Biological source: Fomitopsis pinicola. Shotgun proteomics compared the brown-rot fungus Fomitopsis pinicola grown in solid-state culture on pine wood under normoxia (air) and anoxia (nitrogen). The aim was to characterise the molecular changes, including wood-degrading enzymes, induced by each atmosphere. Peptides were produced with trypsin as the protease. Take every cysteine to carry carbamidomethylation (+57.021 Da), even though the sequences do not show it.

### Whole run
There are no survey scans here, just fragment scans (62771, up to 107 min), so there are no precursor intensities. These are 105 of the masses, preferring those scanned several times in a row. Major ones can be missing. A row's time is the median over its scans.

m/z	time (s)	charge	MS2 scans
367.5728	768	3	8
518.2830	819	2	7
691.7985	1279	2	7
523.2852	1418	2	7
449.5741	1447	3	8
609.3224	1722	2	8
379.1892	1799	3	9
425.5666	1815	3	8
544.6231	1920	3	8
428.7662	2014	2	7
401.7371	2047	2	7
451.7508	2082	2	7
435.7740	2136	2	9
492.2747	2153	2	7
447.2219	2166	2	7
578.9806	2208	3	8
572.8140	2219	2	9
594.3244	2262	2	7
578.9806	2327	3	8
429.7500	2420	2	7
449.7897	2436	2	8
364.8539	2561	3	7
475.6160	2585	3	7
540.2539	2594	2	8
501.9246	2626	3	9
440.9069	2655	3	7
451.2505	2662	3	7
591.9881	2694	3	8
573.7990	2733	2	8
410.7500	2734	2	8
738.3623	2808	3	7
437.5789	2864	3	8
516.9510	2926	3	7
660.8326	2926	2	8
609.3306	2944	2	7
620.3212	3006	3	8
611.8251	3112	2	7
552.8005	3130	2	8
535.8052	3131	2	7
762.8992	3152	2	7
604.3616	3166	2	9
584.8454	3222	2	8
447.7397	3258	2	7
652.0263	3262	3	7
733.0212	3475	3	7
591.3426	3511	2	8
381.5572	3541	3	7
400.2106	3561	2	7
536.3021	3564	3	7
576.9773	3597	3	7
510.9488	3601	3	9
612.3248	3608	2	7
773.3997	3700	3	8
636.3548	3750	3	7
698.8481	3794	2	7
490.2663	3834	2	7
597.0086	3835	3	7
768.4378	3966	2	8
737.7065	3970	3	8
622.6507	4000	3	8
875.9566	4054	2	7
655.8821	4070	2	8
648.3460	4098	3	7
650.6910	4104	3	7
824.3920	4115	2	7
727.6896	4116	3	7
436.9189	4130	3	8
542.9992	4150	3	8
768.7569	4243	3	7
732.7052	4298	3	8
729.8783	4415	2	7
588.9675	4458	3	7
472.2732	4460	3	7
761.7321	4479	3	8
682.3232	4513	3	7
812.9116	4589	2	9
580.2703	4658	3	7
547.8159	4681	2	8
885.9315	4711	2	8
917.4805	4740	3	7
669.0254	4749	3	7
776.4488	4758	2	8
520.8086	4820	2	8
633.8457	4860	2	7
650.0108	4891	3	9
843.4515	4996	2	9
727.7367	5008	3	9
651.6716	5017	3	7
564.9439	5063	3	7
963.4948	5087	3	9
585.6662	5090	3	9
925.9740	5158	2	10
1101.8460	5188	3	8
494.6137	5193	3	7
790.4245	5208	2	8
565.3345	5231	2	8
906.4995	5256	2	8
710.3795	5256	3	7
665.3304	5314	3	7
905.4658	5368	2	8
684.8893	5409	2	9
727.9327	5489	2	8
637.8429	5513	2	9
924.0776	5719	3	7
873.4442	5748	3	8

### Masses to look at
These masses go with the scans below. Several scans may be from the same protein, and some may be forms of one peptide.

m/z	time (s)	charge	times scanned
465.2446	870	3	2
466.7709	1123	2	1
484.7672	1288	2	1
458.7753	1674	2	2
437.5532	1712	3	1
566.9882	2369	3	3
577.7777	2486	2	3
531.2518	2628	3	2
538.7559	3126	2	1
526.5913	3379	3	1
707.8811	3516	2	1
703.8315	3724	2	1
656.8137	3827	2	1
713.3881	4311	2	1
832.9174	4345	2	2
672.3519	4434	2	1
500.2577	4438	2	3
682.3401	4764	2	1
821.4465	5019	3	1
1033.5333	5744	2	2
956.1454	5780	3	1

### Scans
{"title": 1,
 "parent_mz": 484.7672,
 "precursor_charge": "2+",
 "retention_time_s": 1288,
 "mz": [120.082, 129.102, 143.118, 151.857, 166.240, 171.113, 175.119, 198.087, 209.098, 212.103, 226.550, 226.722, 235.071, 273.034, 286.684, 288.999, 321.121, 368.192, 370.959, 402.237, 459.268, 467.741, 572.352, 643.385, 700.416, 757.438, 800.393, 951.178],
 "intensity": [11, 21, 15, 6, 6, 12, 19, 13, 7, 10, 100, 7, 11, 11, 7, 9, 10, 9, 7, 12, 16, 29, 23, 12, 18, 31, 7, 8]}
Likeliest peptide: NPGGALGQVR - 0.99
Matched peaks: 757.438 is y(8); 572.352 is y(5); 175.119 is y(1); 700.416 is y(7); 459.268 is y(4); 643.385 is y(6); 212.103 is b(2); 286.684 is y(5)(2+)

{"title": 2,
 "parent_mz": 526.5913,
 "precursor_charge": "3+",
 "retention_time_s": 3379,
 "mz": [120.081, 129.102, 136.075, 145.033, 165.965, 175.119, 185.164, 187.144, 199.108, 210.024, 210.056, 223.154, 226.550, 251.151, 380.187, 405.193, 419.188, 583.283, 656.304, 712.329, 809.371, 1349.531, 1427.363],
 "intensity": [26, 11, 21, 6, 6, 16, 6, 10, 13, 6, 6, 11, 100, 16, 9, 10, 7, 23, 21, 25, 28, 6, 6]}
Likeliest peptide: HIEFELPEGTSYR - 0.99
Matched peaks: 809.371 is y(7); 120.081 is Imm-F; 712.329 is y(6); 583.283 is y(5); 656.304 is b(5); 136.075 is Imm-Y; 251.151 is b(2); 175.119 is y(1); 223.154 is a(2); 405.193 is y(7)(2+); 380.187 is b(3)

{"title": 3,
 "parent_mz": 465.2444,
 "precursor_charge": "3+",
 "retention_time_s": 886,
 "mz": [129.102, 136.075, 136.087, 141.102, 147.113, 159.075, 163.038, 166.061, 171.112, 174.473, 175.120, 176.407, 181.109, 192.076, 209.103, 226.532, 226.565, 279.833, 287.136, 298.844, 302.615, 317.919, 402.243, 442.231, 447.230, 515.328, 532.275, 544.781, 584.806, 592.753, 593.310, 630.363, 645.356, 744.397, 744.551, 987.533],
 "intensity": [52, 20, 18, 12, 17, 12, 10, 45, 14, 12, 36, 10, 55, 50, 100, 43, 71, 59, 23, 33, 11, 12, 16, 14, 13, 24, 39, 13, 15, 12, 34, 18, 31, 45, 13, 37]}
Likeliest peptide: AHPTDKNDLLNR - 0.99
Matched peaks: 209.103 is b(2); 181.109 is a(2); 744.397 is y(6); 987.533 is y(8); 175.120 is y(1); 593.310 is y(10)(2+); 515.328 is y(4); 630.363 is y(5); 402.243 is y(3); 584.806 is y(10)-NH3(2+); 442.231 is internal-PTDK; 544.781 is y(9)(2+)

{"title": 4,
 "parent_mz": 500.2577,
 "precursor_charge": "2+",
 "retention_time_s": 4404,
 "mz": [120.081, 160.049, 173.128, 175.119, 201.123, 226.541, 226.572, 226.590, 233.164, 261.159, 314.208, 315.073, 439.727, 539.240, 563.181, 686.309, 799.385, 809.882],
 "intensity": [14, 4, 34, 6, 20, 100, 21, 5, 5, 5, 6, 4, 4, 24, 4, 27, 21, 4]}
Likeliest peptide: SLLFFGCR - 0.99
Matched peaks: 173.128 is a(2); 686.309 is y(5); 539.240 is y(4); 799.385 is y(6); 201.123 is b(2); 120.081 is Imm-F; 175.119 is y(1); 314.208 is b(3); 233.164 is internal-LF-CO; 261.159 is internal-LF

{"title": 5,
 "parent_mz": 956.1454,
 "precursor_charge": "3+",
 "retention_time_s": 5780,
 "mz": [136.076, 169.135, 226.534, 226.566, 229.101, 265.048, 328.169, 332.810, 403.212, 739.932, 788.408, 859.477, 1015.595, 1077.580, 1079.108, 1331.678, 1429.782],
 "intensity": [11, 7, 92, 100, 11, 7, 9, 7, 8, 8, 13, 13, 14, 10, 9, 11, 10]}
Likeliest peptide: ASAAAFHPPVDPAVPMVMFAAGSGLAPMR - 0.60
Matched peaks: 788.408 is y(8); 1331.678 is b(14); 403.212 is y(3)

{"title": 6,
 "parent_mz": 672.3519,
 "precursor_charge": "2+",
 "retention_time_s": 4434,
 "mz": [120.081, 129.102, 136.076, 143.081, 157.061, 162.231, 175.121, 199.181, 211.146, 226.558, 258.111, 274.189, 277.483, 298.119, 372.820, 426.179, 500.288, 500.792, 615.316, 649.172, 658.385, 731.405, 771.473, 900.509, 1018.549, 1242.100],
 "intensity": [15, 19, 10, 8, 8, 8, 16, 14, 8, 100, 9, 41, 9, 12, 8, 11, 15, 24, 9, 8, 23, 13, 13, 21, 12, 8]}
Likeliest peptide: EWQELGIVDVR - 0.99
Matched peaks: 274.189 is y(2); 658.385 is y(6); 900.509 is y(8); 175.121 is y(1); 771.473 is y(7); 298.119 is b(2)-H2O; 426.179 is b(3)-H2O

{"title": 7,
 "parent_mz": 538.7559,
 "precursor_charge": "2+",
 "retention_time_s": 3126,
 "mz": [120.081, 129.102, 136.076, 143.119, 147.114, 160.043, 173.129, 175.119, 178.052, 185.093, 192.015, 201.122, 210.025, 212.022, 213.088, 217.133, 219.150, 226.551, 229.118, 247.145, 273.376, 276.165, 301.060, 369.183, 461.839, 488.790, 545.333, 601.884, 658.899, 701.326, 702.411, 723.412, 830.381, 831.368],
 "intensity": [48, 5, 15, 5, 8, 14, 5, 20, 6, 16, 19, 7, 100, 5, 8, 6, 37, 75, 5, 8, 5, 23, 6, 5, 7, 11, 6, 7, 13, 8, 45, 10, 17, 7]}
Likeliest peptide: FVEFYDTR - 0.95
Matched peaks: 120.081 is Imm-F; 219.150 is a(2); 276.165 is y(2); 175.119 is y(1); 830.381 is y(6); 136.076 is Imm-Y; 701.326 is y(5); 247.145 is b(2)

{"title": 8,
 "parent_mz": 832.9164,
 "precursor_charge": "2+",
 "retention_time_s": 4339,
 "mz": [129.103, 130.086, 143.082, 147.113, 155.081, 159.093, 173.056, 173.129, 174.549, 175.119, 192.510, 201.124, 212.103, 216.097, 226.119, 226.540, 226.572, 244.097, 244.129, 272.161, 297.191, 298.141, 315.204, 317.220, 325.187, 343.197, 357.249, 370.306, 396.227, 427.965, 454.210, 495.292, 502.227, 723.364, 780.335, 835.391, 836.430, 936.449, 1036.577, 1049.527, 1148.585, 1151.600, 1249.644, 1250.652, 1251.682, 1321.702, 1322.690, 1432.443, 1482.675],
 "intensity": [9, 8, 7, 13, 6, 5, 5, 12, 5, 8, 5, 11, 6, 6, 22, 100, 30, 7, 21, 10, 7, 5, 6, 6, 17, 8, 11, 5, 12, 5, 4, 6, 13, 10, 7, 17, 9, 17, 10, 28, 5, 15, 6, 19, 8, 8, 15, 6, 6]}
Likeliest peptide: FGPNTVLTPAEDFTR - 0.90
Matched peaks: 1049.527 is y(9); 936.449 is y(8); 835.391 is y(7); 175.119 is y(1); 1249.644 is y(11); 1148.585 is y(10)
Probable second peptide in the scan: AATVAVDSLINYEAVK (2+, m/z 832.45): 143.082 is b(2); 147.113 is y(1); 244.129 is b(3); 317.220 is y(3); 343.197 is b(4); 723.364 is y(6); 1151.600 is y(10); 1321.702 is y(12)

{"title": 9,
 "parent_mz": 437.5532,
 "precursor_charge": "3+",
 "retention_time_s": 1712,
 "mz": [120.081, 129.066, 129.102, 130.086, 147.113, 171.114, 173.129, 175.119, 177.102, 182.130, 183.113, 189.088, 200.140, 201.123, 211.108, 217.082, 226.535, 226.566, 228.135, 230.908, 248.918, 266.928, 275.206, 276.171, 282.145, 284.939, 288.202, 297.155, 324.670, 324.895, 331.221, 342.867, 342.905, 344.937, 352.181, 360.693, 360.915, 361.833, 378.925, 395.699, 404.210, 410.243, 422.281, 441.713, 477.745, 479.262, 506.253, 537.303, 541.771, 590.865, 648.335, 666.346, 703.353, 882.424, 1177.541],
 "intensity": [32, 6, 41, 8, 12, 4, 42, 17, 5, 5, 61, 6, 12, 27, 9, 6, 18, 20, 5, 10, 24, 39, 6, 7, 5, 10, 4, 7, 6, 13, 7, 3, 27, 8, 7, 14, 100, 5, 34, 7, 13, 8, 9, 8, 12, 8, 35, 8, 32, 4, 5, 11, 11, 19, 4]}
Likeliest peptide: EVAGFSPYERR - 0.98
Matched peaks: 506.253 is y(8)(2+); 120.081 is Imm-F; 541.771 is y(9)(2+); 201.123 is a(2); 175.119 is y(1); 360.693 is y(5)(2+); 404.210 is y(6)(2+); 477.745 is y(7)(2+); 703.353 is y(5)-NH3; 211.108 is b(2)-H2O; 395.699 is y(6)-NH3(2+); 331.221 is y(2); 352.181 is y(5)-NH3(2+); 228.135 is internal-VAG; 282.145 is b(3)-H2O

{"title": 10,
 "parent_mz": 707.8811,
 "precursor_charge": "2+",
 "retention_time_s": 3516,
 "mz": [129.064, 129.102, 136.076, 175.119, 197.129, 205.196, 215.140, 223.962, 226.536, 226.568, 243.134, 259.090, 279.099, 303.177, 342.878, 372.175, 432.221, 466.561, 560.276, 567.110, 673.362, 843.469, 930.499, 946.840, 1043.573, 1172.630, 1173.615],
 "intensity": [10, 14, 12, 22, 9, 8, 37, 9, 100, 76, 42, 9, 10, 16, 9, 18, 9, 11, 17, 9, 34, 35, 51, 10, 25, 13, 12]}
Likeliest peptide: LEELSGIIQEQR - 0.99
Matched peaks: 930.499 is y(8); 243.134 is b(2); 215.140 is a(2); 843.469 is y(7); 673.362 is y(5); 1043.573 is y(9); 175.119 is y(1); 372.175 is b(3); 560.276 is y(4); 303.177 is y(2); 1172.630 is y(10); 432.221 is y(3); 259.090 is internal-EE

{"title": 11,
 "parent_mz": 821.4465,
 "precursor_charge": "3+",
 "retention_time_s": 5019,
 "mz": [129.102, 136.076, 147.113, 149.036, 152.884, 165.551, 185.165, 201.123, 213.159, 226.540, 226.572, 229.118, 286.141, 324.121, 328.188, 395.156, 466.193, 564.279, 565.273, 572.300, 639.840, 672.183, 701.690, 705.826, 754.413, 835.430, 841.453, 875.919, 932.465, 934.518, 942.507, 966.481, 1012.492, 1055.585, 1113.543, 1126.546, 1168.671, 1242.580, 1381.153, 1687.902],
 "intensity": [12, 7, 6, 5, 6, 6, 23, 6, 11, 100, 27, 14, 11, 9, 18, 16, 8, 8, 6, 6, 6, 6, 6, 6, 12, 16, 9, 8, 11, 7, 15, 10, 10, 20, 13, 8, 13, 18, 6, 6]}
Likeliest peptide: QPDAALGTVVENVLLTSPDAPAKR - 0.60
Matched peaks: 1055.585 is y(10); 328.188 is internal-VVE; 395.156 is b(4)-NH3; 835.430 is b(9)-H2O; 942.507 is y(9); 1168.671 is y(11); 754.413 is y(7); 324.121 is b(3)-NH3; 841.453 is y(8); 466.193 is b(5)-NH3
Probable second peptide in the scan: VEGIEFMTGLPEYR (2+, m/z 820.90): 229.118 is b(2); 286.141 is b(3); 564.279 is y(4); 1113.543 is y(9); 1242.580 is y(10)

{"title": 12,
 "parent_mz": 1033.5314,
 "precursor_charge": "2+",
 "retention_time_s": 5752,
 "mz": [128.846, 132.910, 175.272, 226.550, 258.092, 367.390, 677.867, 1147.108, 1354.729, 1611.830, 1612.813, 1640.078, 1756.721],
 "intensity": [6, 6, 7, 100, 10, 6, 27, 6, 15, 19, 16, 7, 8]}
Likeliest peptide: [+42.0106]-TTPIPCPPSLPFFGHVTR - 0.60
Matched peaks: 677.867 is y(12)(2+); 1611.830 is y(14); 1354.729 is y(12)

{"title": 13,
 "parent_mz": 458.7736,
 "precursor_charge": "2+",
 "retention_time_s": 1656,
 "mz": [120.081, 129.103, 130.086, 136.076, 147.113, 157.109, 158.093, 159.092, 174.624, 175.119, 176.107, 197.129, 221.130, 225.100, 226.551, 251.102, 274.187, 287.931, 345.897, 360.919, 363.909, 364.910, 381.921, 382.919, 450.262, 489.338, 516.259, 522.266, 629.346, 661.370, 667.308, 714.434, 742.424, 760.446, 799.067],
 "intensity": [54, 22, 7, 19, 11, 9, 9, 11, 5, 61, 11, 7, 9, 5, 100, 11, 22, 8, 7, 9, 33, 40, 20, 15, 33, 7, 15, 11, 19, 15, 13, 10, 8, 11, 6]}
Likeliest peptide: RVMELLR - 0.98
Matched peaks: 175.119 is y(1); 450.262 is parent-NH3(2+); 629.346 is b(5); 661.370 is y(5); 516.259 is b(4); 760.446 is y(6); 714.434 is a(6); 157.109 is y(1)-H2O; 158.093 is y(1)-NH3; 742.424 is b(6)

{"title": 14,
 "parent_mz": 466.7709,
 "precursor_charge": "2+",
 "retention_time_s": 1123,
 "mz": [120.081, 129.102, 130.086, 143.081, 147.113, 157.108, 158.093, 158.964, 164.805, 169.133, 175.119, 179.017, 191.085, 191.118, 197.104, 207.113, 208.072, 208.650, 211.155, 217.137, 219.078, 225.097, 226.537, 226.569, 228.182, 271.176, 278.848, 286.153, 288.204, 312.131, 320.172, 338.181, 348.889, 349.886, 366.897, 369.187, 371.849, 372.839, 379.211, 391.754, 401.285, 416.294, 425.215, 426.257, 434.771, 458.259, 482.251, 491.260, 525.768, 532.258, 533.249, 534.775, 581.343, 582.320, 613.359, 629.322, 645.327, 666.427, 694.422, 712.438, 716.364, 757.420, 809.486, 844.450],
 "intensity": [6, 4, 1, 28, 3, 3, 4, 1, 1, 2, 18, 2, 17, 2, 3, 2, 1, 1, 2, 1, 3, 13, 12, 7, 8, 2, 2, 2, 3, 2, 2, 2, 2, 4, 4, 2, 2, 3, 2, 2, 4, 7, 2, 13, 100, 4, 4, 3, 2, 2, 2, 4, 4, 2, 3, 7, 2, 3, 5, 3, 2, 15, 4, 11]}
Against scan 13, the neutral mass is about 15.99 Da heavier. Shared peaks include that scan's y(1). Moved by the same mass: that scan's b(4) to 532.258, b(5) to 645.327.
Likeliest peptide: RVM[+15.9949]ELLR - 0.90
Matched peaks: 434.771 is parent-CH4SO(2+); 175.119 is y(1); 228.182 is a(2); 694.422 is b(6)-CH4SO; 158.093 is y(1)-NH3; 401.285 is y(3); 458.259 is parent-NH3(2+); 581.343 is b(5)-CH4SO; 288.204 is y(2); 712.438 is y(6)-CH4SO; 157.108 is y(1)-H2O; 645.327 is b(5); 271.176 is y(2)-NH3; 532.258 is b(4)

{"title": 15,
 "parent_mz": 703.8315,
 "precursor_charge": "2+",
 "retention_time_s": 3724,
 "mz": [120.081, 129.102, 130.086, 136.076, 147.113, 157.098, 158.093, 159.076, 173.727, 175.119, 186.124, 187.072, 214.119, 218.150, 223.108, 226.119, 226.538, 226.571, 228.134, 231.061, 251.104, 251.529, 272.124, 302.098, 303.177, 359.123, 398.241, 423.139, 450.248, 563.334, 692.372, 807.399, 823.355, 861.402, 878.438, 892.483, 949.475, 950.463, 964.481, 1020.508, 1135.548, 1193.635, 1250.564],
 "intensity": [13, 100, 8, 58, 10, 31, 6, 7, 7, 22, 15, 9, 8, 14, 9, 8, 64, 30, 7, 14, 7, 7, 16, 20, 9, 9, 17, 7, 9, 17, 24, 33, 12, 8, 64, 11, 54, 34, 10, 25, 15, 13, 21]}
Likeliest peptide: GVDDAAADELFQR - 0.99
Matched peaks: 129.102 is a(2); 878.438 is y(7); 949.475 is y(8); 807.399 is y(6); 157.098 is b(2); 1020.508 is y(9); 692.372 is y(5); 175.119 is y(1); 1250.564 is y(11); 302.098 is internal-DDA; 563.334 is y(4); 272.124 is b(3); 1135.548 is y(10); 231.061 is internal-DD; 120.081 is Imm-F; 450.248 is y(3); 303.177 is y(2); 187.072 is internal-DA; 214.119 is internal-AAA; 861.402 is y(7)-NH3; 159.076 is internal-DA-CO; 158.093 is y(1)-NH3

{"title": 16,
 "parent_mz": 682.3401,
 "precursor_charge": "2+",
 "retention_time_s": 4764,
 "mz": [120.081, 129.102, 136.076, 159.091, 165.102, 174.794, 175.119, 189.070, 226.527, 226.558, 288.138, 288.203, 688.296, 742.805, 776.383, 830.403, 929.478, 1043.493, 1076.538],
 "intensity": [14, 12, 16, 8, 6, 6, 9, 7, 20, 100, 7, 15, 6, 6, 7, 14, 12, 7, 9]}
Likeliest peptide: GMVFVTYYDLR - 0.99
Matched peaks: 136.076 is Imm-Y; 288.203 is y(2); 830.403 is y(6); 120.081 is Imm-F; 929.478 is y(7); 1076.538 is y(8); 175.119 is y(1); 189.070 is b(2); 288.138 is b(3)

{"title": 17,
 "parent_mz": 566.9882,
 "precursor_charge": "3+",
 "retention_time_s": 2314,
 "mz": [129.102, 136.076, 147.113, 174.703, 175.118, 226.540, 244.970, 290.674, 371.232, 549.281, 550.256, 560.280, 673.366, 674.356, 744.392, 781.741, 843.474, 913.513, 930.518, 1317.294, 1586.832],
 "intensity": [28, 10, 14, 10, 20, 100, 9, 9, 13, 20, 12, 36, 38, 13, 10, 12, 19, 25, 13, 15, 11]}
Against scan 10, this peptide measures about 284.20 Da heavier. Shared peaks include scan 10's y(1), y(4), y(5), y(7) and y(8).
Likeliest peptide: RKLEELSGIIQEQR - 0.90
Matched peaks: 673.366 is y(5); 560.280 is y(4); 913.513 is b(8); 175.118 is y(1); 843.474 is y(7); 371.232 is internal-KLE; 930.518 is y(8)

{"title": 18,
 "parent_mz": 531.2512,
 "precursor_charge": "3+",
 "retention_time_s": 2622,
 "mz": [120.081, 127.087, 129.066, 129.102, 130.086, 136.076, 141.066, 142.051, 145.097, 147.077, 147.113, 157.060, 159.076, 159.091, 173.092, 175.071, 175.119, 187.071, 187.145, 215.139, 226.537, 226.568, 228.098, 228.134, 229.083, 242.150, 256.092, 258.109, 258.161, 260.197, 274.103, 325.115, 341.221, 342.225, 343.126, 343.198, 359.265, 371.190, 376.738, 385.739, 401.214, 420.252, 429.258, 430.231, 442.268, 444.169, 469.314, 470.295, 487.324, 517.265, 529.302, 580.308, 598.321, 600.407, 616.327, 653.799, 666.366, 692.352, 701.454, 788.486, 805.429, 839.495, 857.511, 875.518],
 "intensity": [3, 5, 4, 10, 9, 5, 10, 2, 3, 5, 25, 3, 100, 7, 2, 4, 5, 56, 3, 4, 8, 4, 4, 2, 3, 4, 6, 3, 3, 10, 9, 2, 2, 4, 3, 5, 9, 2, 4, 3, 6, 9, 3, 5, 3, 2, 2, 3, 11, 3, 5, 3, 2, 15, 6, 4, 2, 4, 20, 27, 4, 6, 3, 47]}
Likeliest peptide: VWGEDAEEFKPER - 0.90
Matched peaks: 159.091 is Imm-W; 401.214 is y(3); 175.119 is y(1); 653.799 is y(11)(2+); 120.081 is Imm-F; 258.161 is a(2)
Probable second peptide in the scan: DASSTLQVIK (2+, m/z 531.30): 147.113 is y(1); 187.071 is b(2); 260.197 is y(2); 274.103 is b(3); 359.265 is y(3); 487.324 is y(4); 600.407 is y(5); 701.454 is y(6); 788.486 is y(7); 875.518 is y(8)

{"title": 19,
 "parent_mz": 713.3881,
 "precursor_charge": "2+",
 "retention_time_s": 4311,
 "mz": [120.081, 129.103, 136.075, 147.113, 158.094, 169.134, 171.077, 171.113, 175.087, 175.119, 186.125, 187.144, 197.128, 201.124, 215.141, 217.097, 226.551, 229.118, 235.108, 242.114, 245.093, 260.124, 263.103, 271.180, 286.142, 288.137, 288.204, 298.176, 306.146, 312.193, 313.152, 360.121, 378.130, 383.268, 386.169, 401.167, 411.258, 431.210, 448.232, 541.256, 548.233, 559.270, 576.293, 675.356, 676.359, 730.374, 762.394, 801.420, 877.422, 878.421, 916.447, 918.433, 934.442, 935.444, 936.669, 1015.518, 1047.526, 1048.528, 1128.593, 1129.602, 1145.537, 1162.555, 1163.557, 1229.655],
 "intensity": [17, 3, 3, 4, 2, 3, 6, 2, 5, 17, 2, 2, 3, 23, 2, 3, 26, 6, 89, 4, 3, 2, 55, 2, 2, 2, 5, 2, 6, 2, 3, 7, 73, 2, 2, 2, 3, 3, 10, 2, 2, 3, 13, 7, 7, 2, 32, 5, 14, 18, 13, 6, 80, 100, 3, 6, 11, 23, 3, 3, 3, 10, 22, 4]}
Likeliest peptide: VPTLVDAALEAGGGR - 0.90
Matched peaks: 175.119 is y(1); 916.447 is y(10); 1015.518 is y(11); 801.420 is y(9); 1229.655 is y(13); 197.128 is b(2); 411.258 is b(4); 1129.602 is y(12) iso1; 169.134 is a(2); 1128.593 is y(12); 730.374 is y(8); 298.176 is b(3); 158.094 is y(1)-NH3
Probable second peptide in the scan: DFDIGDSVQCLR (2+, m/z 712.83): 263.103 is b(2); 288.204 is y(2); 378.130 is b(3); 448.232 is y(3); 548.233 is b(5); 576.293 is y(4); 675.356 is y(5); 762.394 is y(6); 877.422 is y(7); 934.442 is y(8); 1047.526 is y(9); 1162.555 is y(10)

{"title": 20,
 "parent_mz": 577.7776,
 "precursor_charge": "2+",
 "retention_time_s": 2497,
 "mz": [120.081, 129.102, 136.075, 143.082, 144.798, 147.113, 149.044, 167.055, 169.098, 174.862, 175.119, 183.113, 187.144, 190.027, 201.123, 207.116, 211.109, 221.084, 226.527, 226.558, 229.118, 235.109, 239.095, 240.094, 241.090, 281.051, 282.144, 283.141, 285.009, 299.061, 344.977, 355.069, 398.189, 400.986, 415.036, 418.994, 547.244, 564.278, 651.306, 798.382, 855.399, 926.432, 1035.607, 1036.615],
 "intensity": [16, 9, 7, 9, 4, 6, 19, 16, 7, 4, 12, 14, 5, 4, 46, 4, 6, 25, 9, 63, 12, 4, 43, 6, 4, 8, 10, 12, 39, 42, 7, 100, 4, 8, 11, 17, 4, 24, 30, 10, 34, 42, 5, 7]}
Likeliest peptide: EVAGFSPYER - 0.99
Matched peaks: 201.123 is a(2); 926.432 is y(8); 855.399 is y(7); 651.306 is y(5); 564.278 is y(4); 120.081 is Imm-F; 229.118 is b(2); 175.119 is y(1); 282.144 is b(3)-H2O; 798.382 is y(6); 136.075 is Imm-Y; 211.109 is b(2)-H2O; 547.244 is y(4)-NH3

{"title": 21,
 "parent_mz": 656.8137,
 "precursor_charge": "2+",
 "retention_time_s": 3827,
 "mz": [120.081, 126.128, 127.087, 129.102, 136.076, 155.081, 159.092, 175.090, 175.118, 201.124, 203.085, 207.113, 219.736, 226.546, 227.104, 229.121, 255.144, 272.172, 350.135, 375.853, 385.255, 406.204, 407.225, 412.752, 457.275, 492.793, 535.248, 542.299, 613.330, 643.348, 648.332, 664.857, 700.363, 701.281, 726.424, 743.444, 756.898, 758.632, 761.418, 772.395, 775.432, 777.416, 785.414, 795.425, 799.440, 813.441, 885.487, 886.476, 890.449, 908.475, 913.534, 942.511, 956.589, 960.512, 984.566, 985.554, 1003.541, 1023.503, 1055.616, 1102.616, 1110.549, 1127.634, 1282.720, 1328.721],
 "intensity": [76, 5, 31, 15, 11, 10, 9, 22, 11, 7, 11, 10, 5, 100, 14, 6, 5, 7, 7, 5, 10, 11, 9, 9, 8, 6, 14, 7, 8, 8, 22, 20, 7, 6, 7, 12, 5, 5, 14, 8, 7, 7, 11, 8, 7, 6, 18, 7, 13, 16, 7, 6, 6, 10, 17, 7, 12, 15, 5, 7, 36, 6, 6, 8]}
Likeliest peptide: AMSDFLVE[+14.0157]SGSR - 0.35
Matched peaks: 120.081 is Imm-F; 1110.549 is y(10); 648.332 is y(6); 175.090 is a(2); 908.475 is y(8); 1023.503 is y(9); 761.418 is y(7); 175.118 is y(1); 203.085 is b(2); 406.204 is y(4); 350.135 is internal-SDF

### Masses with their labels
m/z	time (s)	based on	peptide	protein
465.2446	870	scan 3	AHPTDKNDLLNR	Cytochrome P450 oxidoreductase OrdA-like protein (S8E679)
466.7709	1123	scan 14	RVM[+15.9949]ELLR	60S ribosomal protein L36 (S8G045)
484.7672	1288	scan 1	NPGGALGQVR	Cytochrome P450 oxidoreductase OrdA-like protein (S8E679)
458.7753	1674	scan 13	RVMELLR	60S ribosomal protein L36 (S8G045)
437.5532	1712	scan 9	EVAGFSPYERR	60S ribosomal protein L36 (S8G045)
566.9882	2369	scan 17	RKLEELSGIIQEQR	60S ribosomal protein L36 (S8G045)
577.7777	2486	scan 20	EVAGFSPYER	60S ribosomal protein L36 (S8G045)
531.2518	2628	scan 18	VWGEDAEEFKPER	Cytochrome P450 oxidoreductase OrdA-like protein (S8E679)
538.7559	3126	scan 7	FVEFYDTR	RRM domain-containing protein (A0A165T5E0)
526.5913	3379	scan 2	HIEFELPEGTSYR	Cytochrome P450 oxidoreductase OrdA-like protein (S8E679)
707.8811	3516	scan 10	LEELSGIIQEQR	60S ribosomal protein L36 (S8G045)
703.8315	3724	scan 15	GVDDAAADELFQR	Cytochrome P450 oxidoreductase OrdA-like protein (S8E679)
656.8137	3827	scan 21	AMSDFLVE[+14.0157]SGSR (only a guess)	Cytochrome P450 oxidoreductase OrdA-like protein (S8E679), if the peptide is right
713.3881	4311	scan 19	VPTLVDAALEAGGGR	Cytochrome P450 oxidoreductase OrdA-like protein (S8E679)
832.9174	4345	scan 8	FGPNTVLTPAEDFTR	Cytochrome P450 oxidoreductase OrdA-like protein (S8E679)
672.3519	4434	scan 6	EWQELGIVDVR	Cytochrome P450 oxidoreductase OrdA-like protein (S8E679)
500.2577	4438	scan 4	SLLFFGCR	Cytochrome P450 oxidoreductase OrdA-like protein (S8E679)
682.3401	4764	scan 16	GMVFVTYYDLR	RRM domain-containing protein (A0A165T5E0)
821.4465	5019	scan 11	QPDAALGTVVENVLLTSPDAPAKR (uncertain)	Cytochrome P450 oxidoreductase OrdA-like protein (S8E679), if the peptide is right
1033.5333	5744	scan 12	[+42.0106]-TTPIPCPPSLPFFGHVTR (uncertain)	Cytochrome P450 oxidoreductase OrdA-like protein (S8E679), if the peptide is right
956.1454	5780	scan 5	ASAAAFHPPVDPAVPMVMFAAGSGLAPMR (uncertain)	Cytochrome P450 oxidoreductase OrdA-like protein (S8E679), if the peptide is right

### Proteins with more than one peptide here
- Scans 1, 2, 3, 4, 6, 8, 15, 18 and 19: 9 peptides of Cytochrome P450 oxidoreductase OrdA-like protein (FOMPIDRAFT_152196, S8E679, Fomitopsis schrenkii). These scans cover residues 70-79, 133-147, 224-235, 366-378, 593-607, 697-709, 940-947, 962-972 and 1034-1046 of its 1058 residues. Scans 5, 11, 12 and 21 may belong here too.
- Scans 7 and 16: 2 peptides of RRM domain-containing protein (DAEQUDRAFT_808908, A0A165T5E0, Daedalea quercina). These scans cover residues 210-220 and 308-315 of its 684 residues.
- Scans 9, 10, 13, 14, 17 and 20: 5 peptides of 60S ribosomal protein L36 (FOMPIDRAFT_1022307, S8G045, Fomitopsis schrenkii). These scans cover residues 45-61 and 84-97 of its 102 residues.